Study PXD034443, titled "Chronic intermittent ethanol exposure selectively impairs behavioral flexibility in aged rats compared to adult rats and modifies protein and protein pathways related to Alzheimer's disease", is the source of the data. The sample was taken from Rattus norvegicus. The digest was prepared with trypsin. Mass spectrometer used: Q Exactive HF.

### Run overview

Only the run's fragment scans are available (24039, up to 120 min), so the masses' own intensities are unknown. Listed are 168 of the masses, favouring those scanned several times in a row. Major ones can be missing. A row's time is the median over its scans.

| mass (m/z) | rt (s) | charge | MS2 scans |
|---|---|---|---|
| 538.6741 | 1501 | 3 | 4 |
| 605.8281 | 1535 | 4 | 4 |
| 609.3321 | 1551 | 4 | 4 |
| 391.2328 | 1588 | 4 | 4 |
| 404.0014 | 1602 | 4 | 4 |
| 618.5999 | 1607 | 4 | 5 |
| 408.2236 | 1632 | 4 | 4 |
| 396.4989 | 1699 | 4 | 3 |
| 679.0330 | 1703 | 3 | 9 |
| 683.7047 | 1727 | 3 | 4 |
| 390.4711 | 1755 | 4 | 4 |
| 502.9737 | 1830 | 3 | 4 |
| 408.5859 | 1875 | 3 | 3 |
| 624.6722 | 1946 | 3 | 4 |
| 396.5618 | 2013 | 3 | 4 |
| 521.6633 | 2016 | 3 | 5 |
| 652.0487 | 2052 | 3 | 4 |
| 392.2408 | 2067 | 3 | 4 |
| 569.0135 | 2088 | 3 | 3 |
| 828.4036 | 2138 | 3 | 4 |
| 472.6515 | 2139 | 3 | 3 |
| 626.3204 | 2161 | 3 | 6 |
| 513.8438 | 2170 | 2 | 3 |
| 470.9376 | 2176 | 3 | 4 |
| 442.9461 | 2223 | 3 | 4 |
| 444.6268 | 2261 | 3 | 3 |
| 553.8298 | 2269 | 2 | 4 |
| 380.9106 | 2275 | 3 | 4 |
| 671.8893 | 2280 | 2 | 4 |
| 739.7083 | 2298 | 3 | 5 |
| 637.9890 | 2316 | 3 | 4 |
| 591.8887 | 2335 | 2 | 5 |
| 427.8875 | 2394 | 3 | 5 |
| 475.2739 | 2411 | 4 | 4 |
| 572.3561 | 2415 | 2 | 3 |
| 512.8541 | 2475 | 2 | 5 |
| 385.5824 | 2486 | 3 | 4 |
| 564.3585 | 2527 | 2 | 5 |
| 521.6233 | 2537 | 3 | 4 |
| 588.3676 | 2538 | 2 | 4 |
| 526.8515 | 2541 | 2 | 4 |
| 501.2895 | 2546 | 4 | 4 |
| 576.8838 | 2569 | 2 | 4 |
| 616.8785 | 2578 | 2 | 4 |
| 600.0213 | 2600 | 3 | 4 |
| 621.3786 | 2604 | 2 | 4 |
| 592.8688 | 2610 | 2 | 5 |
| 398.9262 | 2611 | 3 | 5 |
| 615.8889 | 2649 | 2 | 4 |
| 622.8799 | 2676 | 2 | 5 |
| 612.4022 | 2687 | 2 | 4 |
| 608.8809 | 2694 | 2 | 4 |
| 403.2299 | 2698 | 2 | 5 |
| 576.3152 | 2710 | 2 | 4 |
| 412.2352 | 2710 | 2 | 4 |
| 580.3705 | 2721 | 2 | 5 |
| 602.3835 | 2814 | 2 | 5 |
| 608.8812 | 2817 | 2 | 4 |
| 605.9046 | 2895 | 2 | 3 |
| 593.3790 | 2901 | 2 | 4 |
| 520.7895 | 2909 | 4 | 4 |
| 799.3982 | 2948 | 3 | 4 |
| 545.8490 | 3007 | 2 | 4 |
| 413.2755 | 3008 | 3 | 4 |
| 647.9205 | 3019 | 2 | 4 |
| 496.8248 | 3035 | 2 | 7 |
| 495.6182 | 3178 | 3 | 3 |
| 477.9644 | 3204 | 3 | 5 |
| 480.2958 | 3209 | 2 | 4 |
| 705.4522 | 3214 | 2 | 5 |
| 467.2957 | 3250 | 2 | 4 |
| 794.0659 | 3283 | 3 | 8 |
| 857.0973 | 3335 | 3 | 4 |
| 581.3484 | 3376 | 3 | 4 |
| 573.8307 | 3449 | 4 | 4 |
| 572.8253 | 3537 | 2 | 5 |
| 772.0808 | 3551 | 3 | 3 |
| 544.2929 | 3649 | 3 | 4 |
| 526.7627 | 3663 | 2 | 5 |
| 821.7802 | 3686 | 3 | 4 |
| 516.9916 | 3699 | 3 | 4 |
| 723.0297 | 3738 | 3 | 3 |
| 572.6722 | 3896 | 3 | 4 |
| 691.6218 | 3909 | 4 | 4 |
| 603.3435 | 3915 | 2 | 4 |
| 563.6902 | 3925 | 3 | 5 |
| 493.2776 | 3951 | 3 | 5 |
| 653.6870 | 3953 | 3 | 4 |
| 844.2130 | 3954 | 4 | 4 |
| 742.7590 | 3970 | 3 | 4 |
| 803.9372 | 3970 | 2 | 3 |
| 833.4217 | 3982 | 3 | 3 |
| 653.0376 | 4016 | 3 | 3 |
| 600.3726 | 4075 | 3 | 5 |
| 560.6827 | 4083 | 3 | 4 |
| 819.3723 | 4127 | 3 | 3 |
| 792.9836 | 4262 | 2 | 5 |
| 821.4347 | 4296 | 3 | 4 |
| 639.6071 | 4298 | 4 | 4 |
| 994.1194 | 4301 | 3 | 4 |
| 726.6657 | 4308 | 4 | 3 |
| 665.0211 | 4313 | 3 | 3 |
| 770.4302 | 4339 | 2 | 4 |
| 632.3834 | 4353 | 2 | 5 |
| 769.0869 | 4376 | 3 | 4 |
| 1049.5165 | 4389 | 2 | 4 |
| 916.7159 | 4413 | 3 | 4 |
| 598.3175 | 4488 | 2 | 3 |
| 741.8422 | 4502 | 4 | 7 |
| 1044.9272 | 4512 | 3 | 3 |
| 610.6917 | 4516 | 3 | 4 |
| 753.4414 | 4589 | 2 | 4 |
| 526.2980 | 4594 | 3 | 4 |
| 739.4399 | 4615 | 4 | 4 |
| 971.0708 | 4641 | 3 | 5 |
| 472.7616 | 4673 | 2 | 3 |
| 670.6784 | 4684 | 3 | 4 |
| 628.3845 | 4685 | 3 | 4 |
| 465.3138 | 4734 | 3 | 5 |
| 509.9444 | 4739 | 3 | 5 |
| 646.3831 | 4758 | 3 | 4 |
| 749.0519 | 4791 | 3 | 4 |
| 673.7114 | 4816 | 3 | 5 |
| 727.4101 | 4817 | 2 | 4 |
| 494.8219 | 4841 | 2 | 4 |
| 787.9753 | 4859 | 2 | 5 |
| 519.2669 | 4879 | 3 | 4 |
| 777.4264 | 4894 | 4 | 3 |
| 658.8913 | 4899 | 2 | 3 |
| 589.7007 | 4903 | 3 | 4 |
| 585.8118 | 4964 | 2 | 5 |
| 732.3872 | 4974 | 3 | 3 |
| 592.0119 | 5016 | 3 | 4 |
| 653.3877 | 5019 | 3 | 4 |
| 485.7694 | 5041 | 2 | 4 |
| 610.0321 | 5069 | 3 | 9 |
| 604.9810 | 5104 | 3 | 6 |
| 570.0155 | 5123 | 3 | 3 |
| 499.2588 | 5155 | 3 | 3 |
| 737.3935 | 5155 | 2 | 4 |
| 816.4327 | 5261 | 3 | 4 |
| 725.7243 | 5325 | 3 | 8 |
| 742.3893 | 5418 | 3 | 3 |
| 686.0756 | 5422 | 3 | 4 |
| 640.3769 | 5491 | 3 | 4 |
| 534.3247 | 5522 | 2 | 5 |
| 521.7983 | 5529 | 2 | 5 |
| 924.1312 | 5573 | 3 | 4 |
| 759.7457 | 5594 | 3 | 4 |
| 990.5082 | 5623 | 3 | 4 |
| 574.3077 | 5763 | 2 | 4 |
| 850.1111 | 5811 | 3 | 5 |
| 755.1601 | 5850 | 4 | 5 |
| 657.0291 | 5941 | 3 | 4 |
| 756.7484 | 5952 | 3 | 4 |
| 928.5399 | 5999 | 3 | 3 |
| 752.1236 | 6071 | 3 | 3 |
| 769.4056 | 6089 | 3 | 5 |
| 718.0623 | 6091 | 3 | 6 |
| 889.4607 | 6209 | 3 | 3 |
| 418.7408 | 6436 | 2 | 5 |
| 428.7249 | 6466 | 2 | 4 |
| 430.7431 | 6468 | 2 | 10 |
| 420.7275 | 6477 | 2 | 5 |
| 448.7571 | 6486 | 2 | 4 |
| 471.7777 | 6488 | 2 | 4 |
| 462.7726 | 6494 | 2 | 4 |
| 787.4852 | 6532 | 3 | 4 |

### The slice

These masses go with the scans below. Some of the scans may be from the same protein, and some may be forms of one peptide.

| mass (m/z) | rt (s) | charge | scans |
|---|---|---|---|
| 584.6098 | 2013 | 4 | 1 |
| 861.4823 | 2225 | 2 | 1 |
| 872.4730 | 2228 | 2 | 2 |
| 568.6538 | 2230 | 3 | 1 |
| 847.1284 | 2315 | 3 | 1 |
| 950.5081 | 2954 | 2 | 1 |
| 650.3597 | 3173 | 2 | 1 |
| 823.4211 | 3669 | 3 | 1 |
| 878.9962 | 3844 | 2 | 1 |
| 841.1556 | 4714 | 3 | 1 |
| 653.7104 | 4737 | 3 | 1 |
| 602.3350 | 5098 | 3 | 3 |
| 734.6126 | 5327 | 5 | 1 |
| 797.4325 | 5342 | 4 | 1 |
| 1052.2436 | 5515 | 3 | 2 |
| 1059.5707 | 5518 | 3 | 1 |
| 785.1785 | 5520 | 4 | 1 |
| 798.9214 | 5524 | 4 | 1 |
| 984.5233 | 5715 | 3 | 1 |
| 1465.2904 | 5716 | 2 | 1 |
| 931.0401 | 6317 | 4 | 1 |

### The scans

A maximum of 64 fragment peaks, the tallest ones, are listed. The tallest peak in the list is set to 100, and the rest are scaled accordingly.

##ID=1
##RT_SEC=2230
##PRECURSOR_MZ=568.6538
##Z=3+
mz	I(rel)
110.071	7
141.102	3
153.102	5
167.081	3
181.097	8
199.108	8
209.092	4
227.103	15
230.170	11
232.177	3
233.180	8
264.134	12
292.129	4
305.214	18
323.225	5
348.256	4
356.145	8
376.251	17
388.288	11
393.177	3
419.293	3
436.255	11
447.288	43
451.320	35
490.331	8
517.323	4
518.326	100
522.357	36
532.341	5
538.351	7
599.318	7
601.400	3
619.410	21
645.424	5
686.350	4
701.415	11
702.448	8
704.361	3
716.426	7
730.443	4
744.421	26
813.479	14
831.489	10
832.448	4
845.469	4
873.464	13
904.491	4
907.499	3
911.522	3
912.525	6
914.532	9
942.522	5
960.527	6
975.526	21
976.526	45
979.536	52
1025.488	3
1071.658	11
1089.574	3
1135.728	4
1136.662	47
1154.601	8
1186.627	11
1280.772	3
What it could be: {"[+304.2071]-AAAPEEET[-18.0106]PAK[+304.2071]": "85%", "[+304.2071]-AAAPEEE[-18.0106]TPAK[+304.2071]": "5%"}
Localization is not certain.
Assigned peaks for the first candidate:
| m/z | ion |
|---|---|
| 153.102 | int(T[-18.0106]P-CO) |
| 181.097 | int(T[-18.0106]P) |
| 199.108 | int(PE-CO) |
| 209.092 | int(PE-H2O) |
| 227.103 | int(PE) |
| 305.214 | cleaved tag |
| 348.256 | a1 |
| 356.145 | int(PEE) |
| 376.251 | b1 |
| 419.293 | a2 |
| 447.288 | b2 |
| 451.320 | y1 |
| 490.331 | a3 |
| 518.326 | b3 |
| 522.357 | y2 |
| 601.400 | y3-H2O |
| 619.410 | y3 |
| 702.448 | y4 |
| 716.426 | a5 |
| 744.421 | b5 |
| 813.479 | y5-H2O |
| 831.489 | y5 |
| 845.469 | a6 |
| 873.464 | b6 |
| 942.522 | y6-H2O |
| 960.527 | y6 |
| 1089.574 | y7 |
| 1186.627 | y8 |

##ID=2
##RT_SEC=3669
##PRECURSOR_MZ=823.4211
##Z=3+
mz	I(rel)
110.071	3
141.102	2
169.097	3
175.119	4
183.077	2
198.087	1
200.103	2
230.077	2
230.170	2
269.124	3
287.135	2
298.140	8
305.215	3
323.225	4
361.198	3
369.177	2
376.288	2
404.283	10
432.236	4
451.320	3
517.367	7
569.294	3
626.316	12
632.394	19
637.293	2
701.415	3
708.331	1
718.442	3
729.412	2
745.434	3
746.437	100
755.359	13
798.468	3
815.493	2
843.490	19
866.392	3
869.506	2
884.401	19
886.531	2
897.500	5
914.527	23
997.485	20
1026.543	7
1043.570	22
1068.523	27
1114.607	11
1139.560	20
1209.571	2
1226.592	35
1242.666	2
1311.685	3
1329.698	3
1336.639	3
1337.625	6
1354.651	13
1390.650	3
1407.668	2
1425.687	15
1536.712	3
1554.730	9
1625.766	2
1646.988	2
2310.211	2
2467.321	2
What it could be: {"[+304.2071]-VIDNPAEAQSAALEEGHAWR": "99%"}
Assigned peaks:
| m/z | ion |
|---|---|
| 110.071 | H immonium |
| 141.102 | int(PA-CO) |
| 169.097 | int(PA) |
| 175.119 | y1 |
| 200.103 | int(AQ) |
| 230.077 | int(DN) |
| 269.124 | int(AQS-H2O) |
| 287.135 | int(AQS) |
| 298.140 | int(PAE) |
| 305.215 | cleaved tag |
| 361.198 | y2 |
| 369.177 | y6-H2O++ |
| 376.288 | a1 |
| 404.283 | b1 |
| 432.236 | y3 |
| 517.367 | b2 |
| 569.294 | y4 |
| 626.316 | y5 |
| 632.394 | b3 |
| 718.442 | a4 |
| 729.412 | b4-NH3 |
| 746.437 | b4 |
| 755.359 | y6 |
| 815.493 | a5 |
| 843.490 | b5 |
| 866.392 | y7-H2O |
| 884.401 | y7 |
| 886.531 | a6 |
| 897.500 | b6-NH3 |
| 914.527 | b6 |
| 997.485 | y8 |
| 1026.543 | b7-NH3 |
| 1043.570 | b7 |
| 1068.523 | y9 |
| 1114.607 | b8 |
| 1139.560 | y10 |
| 1209.571 | y11-NH3 |
| 1226.592 | y11 |
| 1242.666 | b9 |
| 1311.685 | b10-H2O |
| 1329.698 | b10 |
| 1336.639 | y12-H2O |
| 1337.625 | y12-NH3 |
| 1354.651 | y12 |
| 1407.668 | y13-H2O |
| 1425.687 | y13 |
| 1536.712 | y14-H2O |
| 1554.730 | y14 |
| 1625.766 | y15 |

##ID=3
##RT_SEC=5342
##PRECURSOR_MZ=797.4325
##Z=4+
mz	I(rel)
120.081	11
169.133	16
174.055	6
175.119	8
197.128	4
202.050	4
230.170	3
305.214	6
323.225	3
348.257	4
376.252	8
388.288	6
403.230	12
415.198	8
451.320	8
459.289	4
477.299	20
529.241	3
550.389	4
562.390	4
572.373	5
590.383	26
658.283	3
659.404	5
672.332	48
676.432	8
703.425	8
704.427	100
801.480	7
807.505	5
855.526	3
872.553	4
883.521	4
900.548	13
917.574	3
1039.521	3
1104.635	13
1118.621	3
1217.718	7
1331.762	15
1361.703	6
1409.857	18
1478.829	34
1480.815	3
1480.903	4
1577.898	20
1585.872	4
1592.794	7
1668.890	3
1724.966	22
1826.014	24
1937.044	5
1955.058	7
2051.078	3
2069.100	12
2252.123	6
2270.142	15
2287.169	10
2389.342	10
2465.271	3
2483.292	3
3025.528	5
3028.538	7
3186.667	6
What it could be: {"[+304.2071]-ATLNPVW[+31.9898]NETFVFNLK[+304.2071]PGDVER": "90%"}
Assigned peaks:
| m/z | ion |
|---|---|
| 120.081 | F immonium |
| 169.133 | int(PV-CO) |
| 175.119 | y1 |
| 197.128 | int(PV) |
| 305.214 | cleaved tag |
| 348.257 | a1 |
| 376.252 | b1 |
| 403.230 | y3 |
| 415.198 | int(PVW[+31.9898]) |
| 459.289 | b2-H2O |
| 477.299 | b2 |
| 529.241 | int(NPVW[+31.9898]) |
| 562.390 | a3 |
| 572.373 | b3-H2O |
| 590.383 | b3 |
| 658.283 | int(PVW[+31.9898]NE) |
| 672.332 | y6 |
| 676.432 | a4 |
| 704.427 | b4 |
| 801.480 | b5 |
| 807.505 | int(FNLK[+304.2071]) |
| 872.553 | a6 |
| 883.521 | b6-NH3 |
| 900.548 | b6 |
| 1104.635 | y7 |
| 1118.621 | b7 |
| 1217.718 | y8 |
| 1331.762 | y9 |
| 1361.703 | b9 |
| 1478.829 | y10 |
| 1577.898 | y11 |
| 1592.794 | b11-NH3 |
| 1724.966 | y12 |
| 1826.014 | y13 |
| 1937.044 | y14-H2O |
| 1955.058 | y14 |
| 2051.078 | y15-H2O |
| 2069.100 | y15 |
| 2270.142 | y16-NH3 |
| 2287.169 | y16 |
| 2465.271 | y18-H2O |
| 2483.292 | y18 |

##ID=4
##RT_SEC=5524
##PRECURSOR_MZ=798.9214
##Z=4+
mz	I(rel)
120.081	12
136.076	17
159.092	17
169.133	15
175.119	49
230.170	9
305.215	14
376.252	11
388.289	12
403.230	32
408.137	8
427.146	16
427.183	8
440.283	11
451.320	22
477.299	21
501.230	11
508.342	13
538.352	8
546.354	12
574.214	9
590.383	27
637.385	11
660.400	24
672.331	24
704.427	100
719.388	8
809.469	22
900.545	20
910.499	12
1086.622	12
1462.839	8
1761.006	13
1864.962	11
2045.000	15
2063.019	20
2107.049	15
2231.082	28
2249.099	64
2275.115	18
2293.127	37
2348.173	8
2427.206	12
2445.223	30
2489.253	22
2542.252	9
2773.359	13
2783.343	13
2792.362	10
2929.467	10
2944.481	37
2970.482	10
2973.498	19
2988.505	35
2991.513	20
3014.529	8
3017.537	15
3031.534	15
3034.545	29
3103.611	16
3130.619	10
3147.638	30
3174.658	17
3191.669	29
What it could be: {"[+304.2071]-ATLNPVWNETFVFNLK[+304.2071]PGDVER with a calcium ion in place of two protons (+37.947 Da) (unlocalised)": "40%"}
Assigned peaks:
| m/z | ion |
|---|---|
| 120.081 | F immonium |
| 159.092 | W immonium |
| 175.119 | y1 |
| 305.215 | cleaved tag |
| 376.252 | b1 |
| 403.230 | y3 |
| 477.299 | b2 |
| 501.230 | y4-NH3 |
| 590.383 | b3 |
| 672.331 | y6 |
| 704.427 | b4 |
| 900.545 | b6 |
| 1086.622 | b7 |
| 2107.049 | y15 |
| 2275.115 | y16-H2O |
| 2293.127 | y16 |
| 2489.253 | y18 |

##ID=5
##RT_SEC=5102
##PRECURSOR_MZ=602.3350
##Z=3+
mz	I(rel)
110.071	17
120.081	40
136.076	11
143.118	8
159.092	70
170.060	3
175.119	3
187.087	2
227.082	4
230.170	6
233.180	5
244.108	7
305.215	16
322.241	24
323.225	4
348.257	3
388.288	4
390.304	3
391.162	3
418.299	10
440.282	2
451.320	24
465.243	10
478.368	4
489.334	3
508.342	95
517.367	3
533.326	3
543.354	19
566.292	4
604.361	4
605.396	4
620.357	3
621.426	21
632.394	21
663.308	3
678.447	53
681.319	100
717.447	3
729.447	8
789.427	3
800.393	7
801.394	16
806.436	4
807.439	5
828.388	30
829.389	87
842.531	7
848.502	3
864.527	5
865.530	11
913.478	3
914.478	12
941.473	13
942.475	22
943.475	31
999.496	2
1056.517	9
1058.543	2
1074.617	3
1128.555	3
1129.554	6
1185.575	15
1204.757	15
What it could be: {"[+304.2071]-C[+57.0215]TDFIWGIGK[+304.2071]": "99%"}
Assigned peaks:
| m/z | ion |
|---|---|
| 120.081 | F immonium |
| 159.092 | W immonium |
| 244.108 | int(WG) |
| 305.215 | cleaved tag |
| 451.320 | y1 |
| 465.243 | b1 |
| 508.342 | y2 |
| 566.292 | b2 |
| 620.357 | y8++ |
| 621.426 | y3 |
| 663.308 | b3-H2O |
| 678.447 | y4 |
| 681.319 | b3 |
| 800.393 | a4 |
| 828.388 | b4 |
| 864.527 | y5 |
| 913.478 | a5 |
| 941.473 | b5 |

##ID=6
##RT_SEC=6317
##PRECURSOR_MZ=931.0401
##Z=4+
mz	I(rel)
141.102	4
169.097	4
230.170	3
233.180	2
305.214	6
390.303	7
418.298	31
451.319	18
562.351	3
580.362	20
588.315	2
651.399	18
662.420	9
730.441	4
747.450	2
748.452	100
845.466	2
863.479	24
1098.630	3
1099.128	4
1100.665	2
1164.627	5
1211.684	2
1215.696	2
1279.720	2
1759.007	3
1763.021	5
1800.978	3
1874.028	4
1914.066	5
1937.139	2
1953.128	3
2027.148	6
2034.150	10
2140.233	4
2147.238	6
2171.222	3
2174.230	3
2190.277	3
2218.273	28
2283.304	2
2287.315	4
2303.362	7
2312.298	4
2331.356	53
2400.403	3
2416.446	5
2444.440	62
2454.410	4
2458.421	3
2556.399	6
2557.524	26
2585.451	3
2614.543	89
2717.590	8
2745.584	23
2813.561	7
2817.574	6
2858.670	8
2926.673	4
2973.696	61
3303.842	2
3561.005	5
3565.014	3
What it could be: {"[+304.2071]-LPFPIIDDK[+304.2071]DRDLAILLGMLDPAEK[+304.2071]": "99%"}
Assigned peaks:
| m/z | ion |
|---|---|
| 141.102 | int(PA-CO) |
| 169.097 | int(PA) |
| 305.214 | cleaved tag |
| 390.303 | a1 |
| 418.298 | b1 |
| 451.319 | y1 |
| 562.351 | y2-H2O |
| 580.362 | y2 |
| 651.399 | y3 |
| 662.420 | b3 |
| 730.441 | y4-H2O |
| 748.452 | y4 |
| 845.466 | y5-H2O |
| 863.479 | y5 |
| 1100.665 | b7 |
| 1164.627 | y8 |
| 1215.696 | b8 |
| 1763.021 | b10 |
| 2034.150 | b12 |
| 2147.238 | b13 |
| 2190.277 | a14 |
| 2218.273 | b14 |
| 2303.362 | a15 |
| 2331.356 | b15 |
| 2416.446 | a16 |
| 2444.440 | b16 |
| 2557.524 | b17 |
| 2614.543 | b18 |
| 2717.590 | a19 |
| 2745.584 | b19 |
| 2858.670 | b20 |
| 2973.696 | b21 |
| 3303.842 | y24 |

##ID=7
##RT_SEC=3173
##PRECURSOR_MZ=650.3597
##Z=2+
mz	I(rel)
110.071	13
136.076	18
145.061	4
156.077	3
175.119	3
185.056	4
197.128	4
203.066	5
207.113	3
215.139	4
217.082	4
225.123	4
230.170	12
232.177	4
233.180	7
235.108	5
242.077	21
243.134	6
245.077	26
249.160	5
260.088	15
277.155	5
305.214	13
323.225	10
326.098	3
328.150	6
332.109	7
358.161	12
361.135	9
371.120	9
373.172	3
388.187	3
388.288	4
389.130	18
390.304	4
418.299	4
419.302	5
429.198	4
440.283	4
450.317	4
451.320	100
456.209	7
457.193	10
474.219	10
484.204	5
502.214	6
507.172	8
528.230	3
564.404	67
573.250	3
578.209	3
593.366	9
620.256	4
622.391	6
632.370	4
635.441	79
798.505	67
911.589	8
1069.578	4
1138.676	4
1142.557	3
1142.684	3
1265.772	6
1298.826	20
What it could be: {"GSDELYAIK[+304.2071]": "99%"}
Assigned peaks:
| m/z | ion |
|---|---|
| 136.076 | Y immonium |
| 145.061 | b2 |
| 185.056 | int(SD-H2O) |
| 203.066 | int(SD) |
| 207.113 | int(YA-CO) |
| 215.139 | int(EL-CO) |
| 217.082 | int(DE-CO) |
| 225.123 | int(EL-H2O) |
| 235.108 | int(YA) |
| 242.077 | b3-H2O |
| 243.134 | int(EL) |
| 245.077 | int(DE) |
| 249.160 | int(LY-CO) |
| 260.088 | b3 |
| 277.155 | int(LY) |
| 305.214 | cleaved tag |
| 332.109 | int(SDE) |
| 358.161 | int(DEL) |
| 361.135 | a4 |
| 371.120 | b4-H2O |
| 389.130 | b4 |
| 451.320 | y1 |
| 474.219 | a5 |
| 484.204 | b5-H2O |
| 502.214 | b5 |
| 564.404 | y2 |
| 635.441 | y3 |
| 798.505 | y4 |
| 911.589 | y5 |

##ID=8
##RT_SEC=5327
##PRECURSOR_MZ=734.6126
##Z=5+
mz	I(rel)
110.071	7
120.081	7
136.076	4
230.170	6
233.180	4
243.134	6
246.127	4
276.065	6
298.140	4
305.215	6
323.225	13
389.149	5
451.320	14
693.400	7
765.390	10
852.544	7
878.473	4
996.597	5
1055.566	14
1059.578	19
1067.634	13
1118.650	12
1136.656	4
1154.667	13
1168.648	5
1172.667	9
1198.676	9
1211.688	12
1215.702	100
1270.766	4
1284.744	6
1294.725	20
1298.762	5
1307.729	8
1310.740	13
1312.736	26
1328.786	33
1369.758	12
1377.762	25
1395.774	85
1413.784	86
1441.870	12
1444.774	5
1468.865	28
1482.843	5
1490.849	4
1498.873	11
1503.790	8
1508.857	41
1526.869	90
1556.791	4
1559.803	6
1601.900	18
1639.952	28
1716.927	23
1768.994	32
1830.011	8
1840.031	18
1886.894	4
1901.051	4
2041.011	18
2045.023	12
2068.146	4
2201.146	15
What it could be: {"[+304.2071]-K[+304.2071]DGSASGTTLLEALDC[+57.0215]ILPPTRPTDK[+304.2071]": "99%"}
Assigned peaks:
| m/z | ion |
|---|---|
| 243.134 | int(LE) |
| 276.065 | int(DC[+57.0215]) |
| 305.215 | cleaved tag |
| 389.149 | int(LDC[+57.0215]) |
| 451.320 | y1 |
| 852.544 | b2 |
| 996.597 | b4 |
| 1067.634 | b5 |
| 1118.650 | y7 |
| 1136.656 | b6-H2O |
| 1154.667 | b6 |
| 1198.676 | y8-NH3 |
| 1211.688 | b7 |
| 1215.702 | y8 |
| 1284.744 | a8 |
| 1294.725 | b8-H2O |
| 1312.736 | b8 |
| 1328.786 | y9 |
| 1395.774 | b9-H2O |
| 1413.784 | b9 |
| 1441.870 | y10 |
| 1498.873 | a10 |
| 1508.857 | b10-H2O |
| 1526.869 | b10 |
| 1601.900 | y11 |
| 1639.952 | b11 |
| 1716.927 | y12 |
| 1768.994 | b12 |
| 1830.011 | y13 |
| 1840.031 | b13 |
| 1901.051 | y14 |
| 2068.146 | b15 |

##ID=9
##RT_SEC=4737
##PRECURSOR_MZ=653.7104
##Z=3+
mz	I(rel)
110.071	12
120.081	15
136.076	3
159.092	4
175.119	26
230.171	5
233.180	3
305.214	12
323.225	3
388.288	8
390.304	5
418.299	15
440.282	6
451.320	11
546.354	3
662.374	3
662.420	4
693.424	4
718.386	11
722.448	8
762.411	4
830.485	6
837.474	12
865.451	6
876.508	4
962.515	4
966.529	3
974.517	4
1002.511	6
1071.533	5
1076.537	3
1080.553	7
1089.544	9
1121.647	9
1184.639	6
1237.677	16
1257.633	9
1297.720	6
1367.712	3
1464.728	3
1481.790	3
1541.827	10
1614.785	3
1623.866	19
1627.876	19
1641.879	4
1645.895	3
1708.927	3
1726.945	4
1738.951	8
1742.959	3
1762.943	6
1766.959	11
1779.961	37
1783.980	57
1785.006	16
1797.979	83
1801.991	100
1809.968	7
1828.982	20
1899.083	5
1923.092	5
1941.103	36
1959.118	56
Against scan 6, the neutral mass is about 1762.02 Da lighter. The peaks in common include scan 6's b1 and b3. Shifted by that mass: that scan's y24 to 1541.827 (y10 here).
What it could be: {"[+304.2071]-LPFPIIDDK[+304.2071]DR + a sodium ion in place of a proton (+21.982 Da) (site open)": "90%"}
Assigned peaks:
| m/z | ion |
|---|---|
| 120.081 | F immonium |
| 175.119 | y1 |
| 305.214 | cleaved tag |
| 390.304 | a1 |
| 418.299 | b1 |
| 662.420 | b3 |
| 722.448 | y3 |
| 762.411 | y10-H2O++ |
| 837.474 | y4 |
| 1237.677 | b8 |
| 1541.827 | y10 |
| 1785.006 | b10 |
| 1959.118 | precursor |

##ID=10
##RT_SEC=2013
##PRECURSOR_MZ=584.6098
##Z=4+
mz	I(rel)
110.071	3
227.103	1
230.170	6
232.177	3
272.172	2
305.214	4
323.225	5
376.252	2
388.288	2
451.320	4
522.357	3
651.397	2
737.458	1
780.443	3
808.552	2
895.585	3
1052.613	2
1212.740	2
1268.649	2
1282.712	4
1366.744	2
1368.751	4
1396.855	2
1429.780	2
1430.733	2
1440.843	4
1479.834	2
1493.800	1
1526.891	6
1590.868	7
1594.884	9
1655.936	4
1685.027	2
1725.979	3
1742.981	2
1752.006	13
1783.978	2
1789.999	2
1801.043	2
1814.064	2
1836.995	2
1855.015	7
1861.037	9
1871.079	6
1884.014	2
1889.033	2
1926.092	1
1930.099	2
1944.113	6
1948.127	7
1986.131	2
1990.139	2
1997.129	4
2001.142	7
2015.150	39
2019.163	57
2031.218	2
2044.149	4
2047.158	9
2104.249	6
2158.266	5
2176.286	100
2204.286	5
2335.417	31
What it could be: {"[+304.2071]-AK[+304.2071]SPMK[+304.2071]EEAK[+304.2071]": "90%"}
Assigned peaks:
| m/z | ion |
|---|---|
| 305.214 | cleaved tag |
| 376.252 | b1 |
| 451.320 | y1 |
| 522.357 | y2 |
| 651.397 | y3 |
| 780.443 | y4 |
| 808.552 | b2 |
| 895.585 | b3 |
| 1212.740 | y5 |
| 1440.843 | y7 |
| 1685.027 | b7 |
| 1814.064 | b8 |
| 2335.417 | precursor |

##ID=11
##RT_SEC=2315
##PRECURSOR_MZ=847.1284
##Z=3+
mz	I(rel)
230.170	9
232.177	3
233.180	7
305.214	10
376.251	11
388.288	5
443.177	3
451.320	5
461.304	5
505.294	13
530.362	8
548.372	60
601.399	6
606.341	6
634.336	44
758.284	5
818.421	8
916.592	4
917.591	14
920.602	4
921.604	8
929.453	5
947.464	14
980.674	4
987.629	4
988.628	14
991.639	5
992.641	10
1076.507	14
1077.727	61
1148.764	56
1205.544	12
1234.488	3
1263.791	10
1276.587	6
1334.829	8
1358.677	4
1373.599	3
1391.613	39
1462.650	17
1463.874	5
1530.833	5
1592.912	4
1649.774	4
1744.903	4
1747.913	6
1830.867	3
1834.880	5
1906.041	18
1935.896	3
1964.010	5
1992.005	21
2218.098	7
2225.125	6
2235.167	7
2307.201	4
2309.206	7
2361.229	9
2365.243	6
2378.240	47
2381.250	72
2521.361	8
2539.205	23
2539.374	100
What it could be: {"[+304.2071]-AEEPSEEEADAPK[+304.2071]PK[+304.2071]": "99%"}
Assigned peaks:
| m/z | ion |
|---|---|
| 305.214 | cleaved tag |
| 376.251 | b1 |
| 443.177 | int(EEPS) |
| 451.320 | y1 |
| 505.294 | b2 |
| 530.362 | y2-H2O |
| 548.372 | y2 |
| 601.399 | int(APK[+304.2071]) |
| 606.341 | a3 |
| 634.336 | b3 |
| 818.421 | b5 |
| 929.453 | b6-H2O |
| 947.464 | b6 |
| 980.674 | y3 |
| 1076.507 | b7 |
| 1077.727 | y4 |
| 1148.764 | y5 |
| 1205.544 | b8 |
| 1263.791 | y6 |
| 1276.587 | b9 |
| 1334.829 | y7 |
| 1373.599 | b10-H2O |
| 1391.613 | b10 |
| 1462.650 | b11 |
| 1463.874 | y8 |
| 1592.912 | y9 |
| 1906.041 | y12 |
| 1964.010 | a13 |
| 1992.005 | b13 |
| 2539.374 | precursor |

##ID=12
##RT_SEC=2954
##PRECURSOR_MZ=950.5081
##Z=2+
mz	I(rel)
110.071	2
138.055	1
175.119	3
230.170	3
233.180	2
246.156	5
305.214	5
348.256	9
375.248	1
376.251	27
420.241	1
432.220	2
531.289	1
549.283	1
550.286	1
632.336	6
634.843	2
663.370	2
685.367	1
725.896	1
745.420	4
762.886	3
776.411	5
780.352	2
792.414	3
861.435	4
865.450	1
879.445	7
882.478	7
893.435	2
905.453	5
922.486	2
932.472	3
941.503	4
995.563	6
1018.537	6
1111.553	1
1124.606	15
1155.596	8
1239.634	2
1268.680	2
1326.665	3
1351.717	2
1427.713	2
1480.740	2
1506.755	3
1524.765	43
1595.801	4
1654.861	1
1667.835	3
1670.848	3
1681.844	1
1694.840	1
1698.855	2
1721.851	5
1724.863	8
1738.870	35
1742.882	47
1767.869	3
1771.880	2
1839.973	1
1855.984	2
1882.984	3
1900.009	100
What it could be: {"[+304.2071]-APTSDEIHITVGEAR": "99%"}
Assigned peaks:
| m/z | ion |
|---|---|
| 110.071 | H immonium |
| 175.119 | y1 |
| 246.156 | y2 |
| 305.214 | cleaved tag |
| 348.256 | a1 |
| 376.251 | b1 |
| 432.220 | y4 |
| 531.289 | y5 |
| 632.336 | y6 |
| 634.843 | b9++ |
| 685.367 | b10++ |
| 725.896 | b11-H2O++ |
| 745.420 | y7 |
| 762.886 | y14++ |
| 776.411 | b5 |
| 865.450 | y8-NH3 |
| 882.478 | y8 |
| 905.453 | b6 |
| 941.503 | precursor-H2O++ |
| 995.563 | y9 |
| 1018.537 | b7 |
| 1124.606 | y10 |
| 1155.596 | b8 |
| 1239.634 | y11 |
| 1268.680 | b9 |
| 1326.665 | y12 |
| 1351.717 | b10-H2O |
| 1427.713 | y13 |
| 1506.755 | y14-H2O |
| 1524.765 | y14 |
| 1654.861 | b13 |
| 1900.009 | precursor |

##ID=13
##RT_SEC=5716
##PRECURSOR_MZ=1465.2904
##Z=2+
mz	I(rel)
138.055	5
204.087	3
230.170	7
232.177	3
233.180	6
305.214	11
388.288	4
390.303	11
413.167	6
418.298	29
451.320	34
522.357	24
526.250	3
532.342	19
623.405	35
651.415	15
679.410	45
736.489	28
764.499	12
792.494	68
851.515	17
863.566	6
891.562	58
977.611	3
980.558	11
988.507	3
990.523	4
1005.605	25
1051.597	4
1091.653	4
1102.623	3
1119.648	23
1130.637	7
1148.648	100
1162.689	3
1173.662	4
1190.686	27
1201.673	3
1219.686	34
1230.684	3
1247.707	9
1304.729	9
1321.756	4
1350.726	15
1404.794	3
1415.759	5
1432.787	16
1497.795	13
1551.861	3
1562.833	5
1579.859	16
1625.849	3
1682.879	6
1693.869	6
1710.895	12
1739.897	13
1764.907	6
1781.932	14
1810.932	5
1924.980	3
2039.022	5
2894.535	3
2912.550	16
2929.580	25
What it could be: {"[+304.2071]-INFLVNNAGGQFMAPAEDITAK[+304.2071]": "99%"}
Assigned peaks:
| m/z | ion |
|---|---|
| 305.214 | cleaved tag |
| 390.303 | a1 |
| 413.167 | int(PAED) |
| 418.298 | b1 |
| 451.320 | y1 |
| 522.357 | y2 |
| 526.250 | int(PAEDI) |
| 532.342 | b2 |
| 623.405 | y3 |
| 651.415 | a3 |
| 679.410 | b3 |
| 736.489 | y4 |
| 764.499 | a4 |
| 792.494 | b4 |
| 851.515 | y5 |
| 863.566 | a5 |
| 891.562 | b5 |
| 977.611 | a6 |
| 980.558 | y6 |
| 1005.605 | b6 |
| 1051.597 | y7 |
| 1091.653 | a7 |
| 1102.623 | b7-NH3 |
| 1119.648 | b7 |
| 1130.637 | y8-H2O |
| 1148.648 | y8 |
| 1162.689 | a8 |
| 1173.662 | b8-NH3 |
| 1190.686 | b8 |
| 1201.673 | y9-H2O |
| 1219.686 | y9 |
| 1230.684 | b9-NH3 |
| 1247.707 | b9 |
| 1304.729 | b10 |
| 1350.726 | y10 |
| 1404.794 | a11 |
| 1415.759 | b11-NH3 |
| 1432.787 | b11 |
| 1497.795 | y11 |
| 1551.861 | a12 |
| 1562.833 | b12-NH3 |
| 1579.859 | b12 |
| 1625.849 | y12 |
| 1682.879 | y13 |
| 1693.869 | b13-NH3 |
| 1710.895 | b13 |
| 1739.897 | y14 |
| 1764.907 | b14-NH3 |
| 1781.932 | b14 |
| 1810.932 | y15 |
| 1924.980 | y16 |
| 2039.022 | y17 |
| 2929.580 | precursor |

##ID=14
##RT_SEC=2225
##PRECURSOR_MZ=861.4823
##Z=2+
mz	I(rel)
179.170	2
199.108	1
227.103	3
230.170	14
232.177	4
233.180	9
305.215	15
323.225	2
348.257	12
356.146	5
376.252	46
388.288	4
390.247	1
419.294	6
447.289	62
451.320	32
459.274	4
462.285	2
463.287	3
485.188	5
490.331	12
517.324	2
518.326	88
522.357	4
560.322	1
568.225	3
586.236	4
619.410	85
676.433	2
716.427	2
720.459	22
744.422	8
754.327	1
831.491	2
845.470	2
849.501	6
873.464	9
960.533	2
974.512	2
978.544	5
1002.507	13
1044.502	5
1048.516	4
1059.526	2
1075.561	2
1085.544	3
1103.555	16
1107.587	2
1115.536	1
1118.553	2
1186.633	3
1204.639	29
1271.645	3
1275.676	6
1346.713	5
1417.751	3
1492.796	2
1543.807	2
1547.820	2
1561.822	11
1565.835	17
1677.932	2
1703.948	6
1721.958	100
Against scan 1, this peptide measures about 18.01 Da heavier. The peaks in common include scan 1's b1, b2, b3, b5, b6, y1, y2 and y3. Moved by the same mass: that scan's y4 to 720.459, y5 to 849.501, y6 to 978.544, y7 to 1107.587, y8 to 1204.639.
What it could be: {"[+304.2071]-AAAPEEETPAK[+304.2071]": "99%"}
Assigned peaks:
| m/z | ion |
|---|---|
| 199.108 | int(TP) |
| 227.103 | int(PE) |
| 305.215 | cleaved tag |
| 348.257 | a1 |
| 356.146 | int(PEE) |
| 376.252 | b1 |
| 419.294 | a2 |
| 447.289 | b2 |
| 451.320 | y1 |
| 485.188 | int(PEEE) |
| 490.331 | a3 |
| 518.326 | b3 |
| 522.357 | y2 |
| 586.236 | int(PEEET) |
| 619.410 | y3 |
| 716.427 | a5 |
| 720.459 | y4 |
| 744.422 | b5 |
| 831.491 | y5-H2O |
| 845.470 | a6 |
| 849.501 | y5 |
| 873.464 | b6 |
| 960.533 | y6-H2O |
| 974.512 | a7 |
| 978.544 | y6 |
| 1002.507 | b7 |
| 1075.561 | a8 |
| 1085.544 | b8-H2O |
| 1103.555 | b8 |
| 1107.587 | y7 |
| 1186.633 | y8-H2O |
| 1204.639 | y8 |
| 1271.645 | b10 |
| 1275.676 | y9 |
| 1346.713 | y10 |
| 1721.958 | precursor |

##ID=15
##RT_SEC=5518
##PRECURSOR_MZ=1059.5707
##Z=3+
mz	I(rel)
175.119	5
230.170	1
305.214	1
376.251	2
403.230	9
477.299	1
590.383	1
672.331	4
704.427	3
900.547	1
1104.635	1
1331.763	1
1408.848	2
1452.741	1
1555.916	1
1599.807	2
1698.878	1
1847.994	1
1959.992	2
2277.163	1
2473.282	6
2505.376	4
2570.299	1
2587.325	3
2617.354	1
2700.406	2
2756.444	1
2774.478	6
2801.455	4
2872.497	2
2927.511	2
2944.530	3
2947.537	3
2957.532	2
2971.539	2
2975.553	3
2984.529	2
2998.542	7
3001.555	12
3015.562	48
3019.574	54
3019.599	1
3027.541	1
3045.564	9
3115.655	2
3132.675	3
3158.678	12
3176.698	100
Compared with scan 3, this peptide measures about 10.01 Da lighter. The peaks in common include scan 3's b3, b4, b6, y1, y3, y6, y7 and y9. Shifted by that mass: scan 3's y16 to 2277.163, y18 to 2473.282.
What it could be: {"[+304.2071]-ATLNPVWNETFVFNLK[+304.2071]PGDVER and a sodium ion in place of a proton (+21.982 Da), position not fixed by the fragments": "90%"}
Assigned peaks:
| m/z | ion |
|---|---|
| 175.119 | y1 |
| 305.214 | cleaved tag |
| 376.251 | b1 |
| 403.230 | y3 |
| 477.299 | b2 |
| 590.383 | b3 |
| 672.331 | y6 |
| 704.427 | b4 |
| 900.547 | b6 |
| 1104.635 | y7 |
| 1331.763 | y9 |
| 1452.741 | b10 |
| 1599.807 | b11 |
| 1698.878 | b12 |
| 1959.992 | b14 |
| 2277.163 | y16 |
| 2473.282 | y18 |
| 2505.376 | b16 |
| 2570.299 | y19-NH3 |
| 2587.325 | y19 |
| 2700.406 | y20 |
| 2756.444 | b19-H2O |
| 2774.478 | b19 |
| 2801.455 | y21 |
| 3176.698 | precursor |

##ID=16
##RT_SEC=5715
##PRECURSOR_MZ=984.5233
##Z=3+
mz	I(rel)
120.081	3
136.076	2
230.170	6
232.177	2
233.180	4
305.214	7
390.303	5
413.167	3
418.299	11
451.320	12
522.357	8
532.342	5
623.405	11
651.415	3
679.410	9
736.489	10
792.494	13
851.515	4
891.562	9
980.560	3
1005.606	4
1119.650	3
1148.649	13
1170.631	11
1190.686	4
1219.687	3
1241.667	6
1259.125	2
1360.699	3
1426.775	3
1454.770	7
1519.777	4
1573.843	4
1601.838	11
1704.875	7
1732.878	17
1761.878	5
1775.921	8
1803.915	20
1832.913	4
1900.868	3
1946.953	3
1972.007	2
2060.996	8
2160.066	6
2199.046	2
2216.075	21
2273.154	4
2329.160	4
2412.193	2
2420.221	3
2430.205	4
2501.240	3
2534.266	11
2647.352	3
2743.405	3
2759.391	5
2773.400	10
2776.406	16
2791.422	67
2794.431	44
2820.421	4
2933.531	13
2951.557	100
What it could be: not identified

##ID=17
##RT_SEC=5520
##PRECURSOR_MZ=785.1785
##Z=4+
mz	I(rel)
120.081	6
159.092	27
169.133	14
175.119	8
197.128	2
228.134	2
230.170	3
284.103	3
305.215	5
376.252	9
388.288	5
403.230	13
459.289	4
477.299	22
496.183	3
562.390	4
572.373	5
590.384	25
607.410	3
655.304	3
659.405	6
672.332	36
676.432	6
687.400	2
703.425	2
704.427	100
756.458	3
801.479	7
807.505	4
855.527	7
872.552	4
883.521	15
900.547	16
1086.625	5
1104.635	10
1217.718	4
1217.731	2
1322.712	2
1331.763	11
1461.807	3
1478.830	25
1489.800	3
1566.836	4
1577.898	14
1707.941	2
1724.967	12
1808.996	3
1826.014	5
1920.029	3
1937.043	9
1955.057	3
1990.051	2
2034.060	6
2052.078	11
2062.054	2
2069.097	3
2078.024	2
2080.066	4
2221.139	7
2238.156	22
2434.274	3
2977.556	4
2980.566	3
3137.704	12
Compared with scan 15, the neutral mass is about 39.01 Da lighter. The peaks in common include scan 15's b3, b4, b6, y1, y3, y6, y7 and y9. Shifted by that mass: scan 15's y16 to 2238.156, y18 to 2434.274.
What it could be: {"[+304.2071]-ATLNPVWN[-17.0265]ETFVFNLK[+304.2071]PGDVER": "75%"}
Assigned peaks:
| m/z | ion |
|---|---|
| 120.081 | F immonium |
| 159.092 | W immonium |
| 169.133 | int(PV-CO) |
| 175.119 | y1 |
| 197.128 | int(PV) |
| 228.134 | int(LN) |
| 284.103 | int(WN[-17.0265]) |
| 305.215 | cleaved tag |
| 376.252 | b1 |
| 403.230 | y3 |
| 459.289 | b2-H2O |
| 477.299 | b2 |
| 562.390 | a3 |
| 572.373 | b3-H2O |
| 590.384 | b3 |
| 655.304 | y6-NH3 |
| 672.332 | y6 |
| 676.432 | a4 |
| 687.400 | b4-NH3 |
| 704.427 | b4 |
| 801.479 | b5 |
| 807.505 | int(FNLK[+304.2071]) |
| 872.552 | a6 |
| 883.521 | b6-NH3 |
| 900.547 | b6 |
| 1086.625 | b7 |
| 1104.635 | y7 |
| 1217.718 | y8 |
| 1331.763 | y9 |
| 1461.807 | y10-NH3 |
| 1478.830 | y10 |
| 1577.898 | y11 |
| 1707.941 | y12-NH3 |
| 1724.967 | y12 |
| 1808.996 | y13-NH3 |
| 1826.014 | y13 |
| 1937.043 | y14-H2O |
| 1955.057 | y14 |
| 2034.060 | b15 |
| 2052.078 | y15 |
| 2221.139 | y16-NH3 |
| 2238.156 | y16 |
| 2434.274 | y18 |
| 3137.704 | precursor |

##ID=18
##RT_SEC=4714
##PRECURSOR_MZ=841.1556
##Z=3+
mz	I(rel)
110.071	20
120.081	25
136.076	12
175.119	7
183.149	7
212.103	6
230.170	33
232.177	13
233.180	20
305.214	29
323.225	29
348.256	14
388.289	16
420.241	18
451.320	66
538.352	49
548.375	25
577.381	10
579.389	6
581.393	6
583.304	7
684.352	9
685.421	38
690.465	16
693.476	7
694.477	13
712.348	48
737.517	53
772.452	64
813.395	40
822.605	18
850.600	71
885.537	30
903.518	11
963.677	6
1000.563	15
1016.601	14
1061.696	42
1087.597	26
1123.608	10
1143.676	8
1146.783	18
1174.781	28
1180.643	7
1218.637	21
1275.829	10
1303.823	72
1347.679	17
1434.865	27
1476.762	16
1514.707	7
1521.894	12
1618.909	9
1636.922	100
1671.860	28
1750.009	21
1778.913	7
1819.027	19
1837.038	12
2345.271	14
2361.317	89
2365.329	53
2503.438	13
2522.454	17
What it could be: {"[+304.2071]-K[+304.2071]IPNIEMSDLSFSK[+304.2071]": "99%"}
Assigned peaks:
| m/z | ion |
|---|---|
| 120.081 | F immonium |
| 212.103 | int(PN) |
| 305.214 | cleaved tag |
| 451.320 | y1 |
| 538.352 | y2 |
| 685.421 | y3 |
| 737.517 | b1 |
| 772.452 | y4 |
| 822.605 | a2 |
| 850.600 | b2 |
| 885.537 | y5 |
| 1000.563 | y6 |
| 1061.696 | b4 |
| 1087.597 | y7 |
| 1146.783 | a5 |
| 1174.781 | b5 |
| 1218.637 | y8 |
| 1275.829 | a6 |
| 1303.823 | b6 |
| 1347.679 | y9 |
| 1434.865 | b7 |
| 1521.894 | b8 |
| 1618.909 | b9-H2O |
| 1636.922 | b9 |
| 1671.860 | y12 |
| 1750.009 | b10 |
| 1819.027 | b11-H2O |
| 1837.038 | b11 |

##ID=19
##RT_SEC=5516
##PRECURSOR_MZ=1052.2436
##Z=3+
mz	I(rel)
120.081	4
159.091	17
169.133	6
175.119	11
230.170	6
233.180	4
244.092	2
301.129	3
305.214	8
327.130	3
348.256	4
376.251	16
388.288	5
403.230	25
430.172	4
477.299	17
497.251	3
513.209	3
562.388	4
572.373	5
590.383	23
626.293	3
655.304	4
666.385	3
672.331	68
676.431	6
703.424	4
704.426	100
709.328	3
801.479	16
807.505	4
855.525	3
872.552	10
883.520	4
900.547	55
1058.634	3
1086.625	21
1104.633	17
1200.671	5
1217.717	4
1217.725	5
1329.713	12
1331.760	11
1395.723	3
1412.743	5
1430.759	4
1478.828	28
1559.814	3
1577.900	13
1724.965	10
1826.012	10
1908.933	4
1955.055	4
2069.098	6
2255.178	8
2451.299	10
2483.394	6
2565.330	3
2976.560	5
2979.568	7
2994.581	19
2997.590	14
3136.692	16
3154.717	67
Compared with scan 15, the neutral mass is about 21.98 Da lighter. The peaks in common include scan 15's b3, b4, b6, y1, y3, y6, y7 and y9. Shifted by that mass: that scan's b10 to 1430.759, b16 to 2483.394, y16 to 2255.178, y18 to 2451.299, y19 to 2565.330.
What it could be: {"[+304.2071]-ATLNPVWNETFVFNLK[+304.2071]PGDVER": "99%"}
Assigned peaks:
| m/z | ion |
|---|---|
| 120.081 | F immonium |
| 159.091 | W immonium |
| 175.119 | y1 |
| 244.092 | int(NE) |
| 301.129 | int(WN) |
| 305.214 | cleaved tag |
| 348.256 | a1 |
| 376.251 | b1 |
| 403.230 | y3 |
| 430.172 | int(WNE) |
| 477.299 | b2 |
| 497.251 | int(NPVW) |
| 562.388 | a3 |
| 572.373 | b3-H2O |
| 590.383 | b3 |
| 626.293 | int(PVWNE) |
| 655.304 | y6-NH3 |
| 666.385 | y9++ |
| 672.331 | y6 |
| 676.431 | a4 |
| 704.426 | b4 |
| 801.479 | b5 |
| 807.505 | int(FNLK[+304.2071]) |
| 872.552 | a6 |
| 883.520 | b6-NH3 |
| 900.547 | b6 |
| 1058.634 | a7 |
| 1086.625 | b7 |
| 1104.633 | y7 |
| 1200.671 | b8 |
| 1217.717 | y8 |
| 1329.713 | b9 |
| 1331.760 | y9 |
| 1412.743 | b10-H2O |
| 1430.759 | b10 |
| 1478.828 | y10 |
| 1559.814 | b11-H2O |
| 1577.900 | y11 |
| 1724.965 | y12 |
| 1826.012 | y13 |
| 1955.055 | y14 |
| 2069.098 | y15 |
| 2255.178 | y16 |
| 2451.299 | y18 |
| 2483.394 | b16 |
| 2565.330 | y19 |
| 3154.717 | precursor |

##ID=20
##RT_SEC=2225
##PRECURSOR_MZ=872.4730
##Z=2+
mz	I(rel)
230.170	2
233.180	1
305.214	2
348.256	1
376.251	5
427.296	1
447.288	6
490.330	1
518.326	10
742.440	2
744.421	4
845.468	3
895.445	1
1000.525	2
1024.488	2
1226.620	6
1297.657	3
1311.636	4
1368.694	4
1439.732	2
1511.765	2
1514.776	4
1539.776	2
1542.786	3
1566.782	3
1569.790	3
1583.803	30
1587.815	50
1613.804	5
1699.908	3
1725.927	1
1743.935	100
Compared with scan 14, this peptide measures about 21.98 Da heavier. Shared peaks include that scan's b1, b2, b3 and b5. Moved by the same mass: that scan's b6 to 895.445, b7 to 1024.488, y6 to 1000.525, y8 to 1226.620, y9 to 1297.657.
What it could be: {"[+304.2071]-AAAPEEETPAK[+304.2071] with a sodium ion in place of a proton (+21.982 Da); the site is not settled": "90%"}
Assigned peaks:
| m/z | ion |
|---|---|
| 305.214 | cleaved tag |
| 348.256 | a1 |
| 376.251 | b1 |
| 447.288 | b2 |
| 490.330 | a3 |
| 518.326 | b3 |
| 744.421 | b5 |
| 895.445 | b6 |
| 1000.525 | y6 |
| 1024.488 | b7 |
| 1226.620 | y8 |
| 1297.657 | y9 |
| 1368.694 | y10 |
| 1743.935 | precursor |

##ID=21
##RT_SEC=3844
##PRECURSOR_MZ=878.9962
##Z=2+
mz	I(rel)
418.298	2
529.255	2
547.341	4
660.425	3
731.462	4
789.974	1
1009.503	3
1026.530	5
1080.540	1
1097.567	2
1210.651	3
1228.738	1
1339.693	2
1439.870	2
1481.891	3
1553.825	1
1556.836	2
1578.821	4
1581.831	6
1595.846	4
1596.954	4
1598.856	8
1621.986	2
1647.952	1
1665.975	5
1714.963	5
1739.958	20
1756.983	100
What it could be: {"[+304.2071]-LEIAPPFRPRPC[+57.0215]": "99%"}
Assigned peaks:
| m/z | ion |
|---|---|
| 418.298 | b1 |
| 529.255 | y4 |
| 547.341 | b2 |
| 660.425 | b3 |
| 731.462 | b4 |
| 789.974 | b11++ |
| 1009.503 | y8-NH3 |
| 1026.530 | y8 |
| 1080.540 | y9-NH3 |
| 1097.567 | y9 |
| 1210.651 | y10 |
| 1228.738 | b8 |
| 1339.693 | y11 |
| 1481.891 | b10 |
| 1756.983 | precursor |

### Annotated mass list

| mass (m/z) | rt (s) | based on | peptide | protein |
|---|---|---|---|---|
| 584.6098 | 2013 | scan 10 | [+304.2071]-AK[+304.2071]SPMK[+304.2071]EEAK[+304.2071] | Nefh |
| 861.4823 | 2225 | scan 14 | [+304.2071]-AAAPEEETPAK[+304.2071] | Nefh |
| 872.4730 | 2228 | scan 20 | [+304.2071]-AAAPEEETPAK[+304.2071], carrying a sodium ion in place of a proton (+21.982 Da) at an undetermined site | Nefh |
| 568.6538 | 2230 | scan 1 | [+304.2071]-AAAPEEET[-18.0106]PAK[+304.2071] (site uncertain) | Nefh |
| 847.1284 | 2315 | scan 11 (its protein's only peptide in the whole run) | [+304.2071]-AEEPSEEEADAPK[+304.2071]PK[+304.2071] | Ddx21 (rests on one peptide) |
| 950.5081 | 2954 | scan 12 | [+304.2071]-APTSDEIHITVGEAR | Prkcg |
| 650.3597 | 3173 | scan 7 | GSDELYAIK[+304.2071] | Prkcg |
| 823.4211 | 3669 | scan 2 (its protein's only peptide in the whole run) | [+304.2071]-VIDNPAEAQSAALEEGHAWR | Grb10 (rests on one peptide) |
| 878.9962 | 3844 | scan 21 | [+304.2071]-LEIAPPFRPRPC[+57.0215] | Prkcg |
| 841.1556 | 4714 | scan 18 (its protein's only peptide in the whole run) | [+304.2071]-K[+304.2071]IPNIEMSDLSFSK[+304.2071] | B2m (rests on one peptide) |
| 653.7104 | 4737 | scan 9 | [+304.2071]-LPFPIIDDK[+304.2071]DR with a sodium ion in place of a proton (+21.982 Da); the site is not settled | Prdx6 |
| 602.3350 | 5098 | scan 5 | [+304.2071]-C[+57.0215]TDFIWGIGK[+304.2071] | Prkcg |
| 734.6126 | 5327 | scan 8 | [+304.2071]-K[+304.2071]DGSASGTTLLEALDC[+57.0215]ILPPTRPTDK[+304.2071] | Eef1a1 |
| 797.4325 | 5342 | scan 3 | [+304.2071]-ATLNPVW[+31.9898]NETFVFNLK[+304.2071]PGDVER | Prkcg |
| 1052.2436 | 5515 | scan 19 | [+304.2071]-ATLNPVWNETFVFNLK[+304.2071]PGDVER | Prkcg |
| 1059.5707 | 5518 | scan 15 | [+304.2071]-ATLNPVWNETFVFNLK[+304.2071]PGDVER + a sodium ion in place of a proton (+21.982 Da) (site open) | Prkcg |
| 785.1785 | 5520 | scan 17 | [+304.2071]-ATLNPVWN[-17.0265]ETFVFNLK[+304.2071]PGDVER (uncertain) | Prkcg, if the peptide is right |
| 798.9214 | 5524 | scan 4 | [+304.2071]-ATLNPVWNETFVFNLK[+304.2071]PGDVER and a calcium ion in place of two protons (+37.947 Da), position not fixed by the fragments (only a guess) | Prkcg, if the peptide is right |
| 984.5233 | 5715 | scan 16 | unknown | - |
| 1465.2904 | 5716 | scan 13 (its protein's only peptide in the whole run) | [+304.2071]-INFLVNNAGGQFMAPAEDITAK[+304.2071] | Pecr (rests on one peptide) |
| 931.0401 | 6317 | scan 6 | [+304.2071]-LPFPIIDDK[+304.2071]DRDLAILLGMLDPAEK[+304.2071] | Prdx6 |

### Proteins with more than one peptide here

- Scans 1, 10, 14 and 20: 2 peptides of Neurofilament heavy polypeptide (Nefh, P16884). These scans cover residues 806-815 and 951-961 of its 1072 residues.
- Scans 3, 5, 7, 12, 15, 19 and 21: 5 peptides of Protein kinase C gamma type (Prkcg, P63319). These scans cover residues 52-61, 167-181, 217-238, 372-380 and 625-636 of its 697 residues. Scans 4 and 17 may belong here too.
- Scans 6 and 9: 2 peptides of Peroxiredoxin-6 (Prdx6, O35244). These scans cover residues 98-122 of its 224 residues.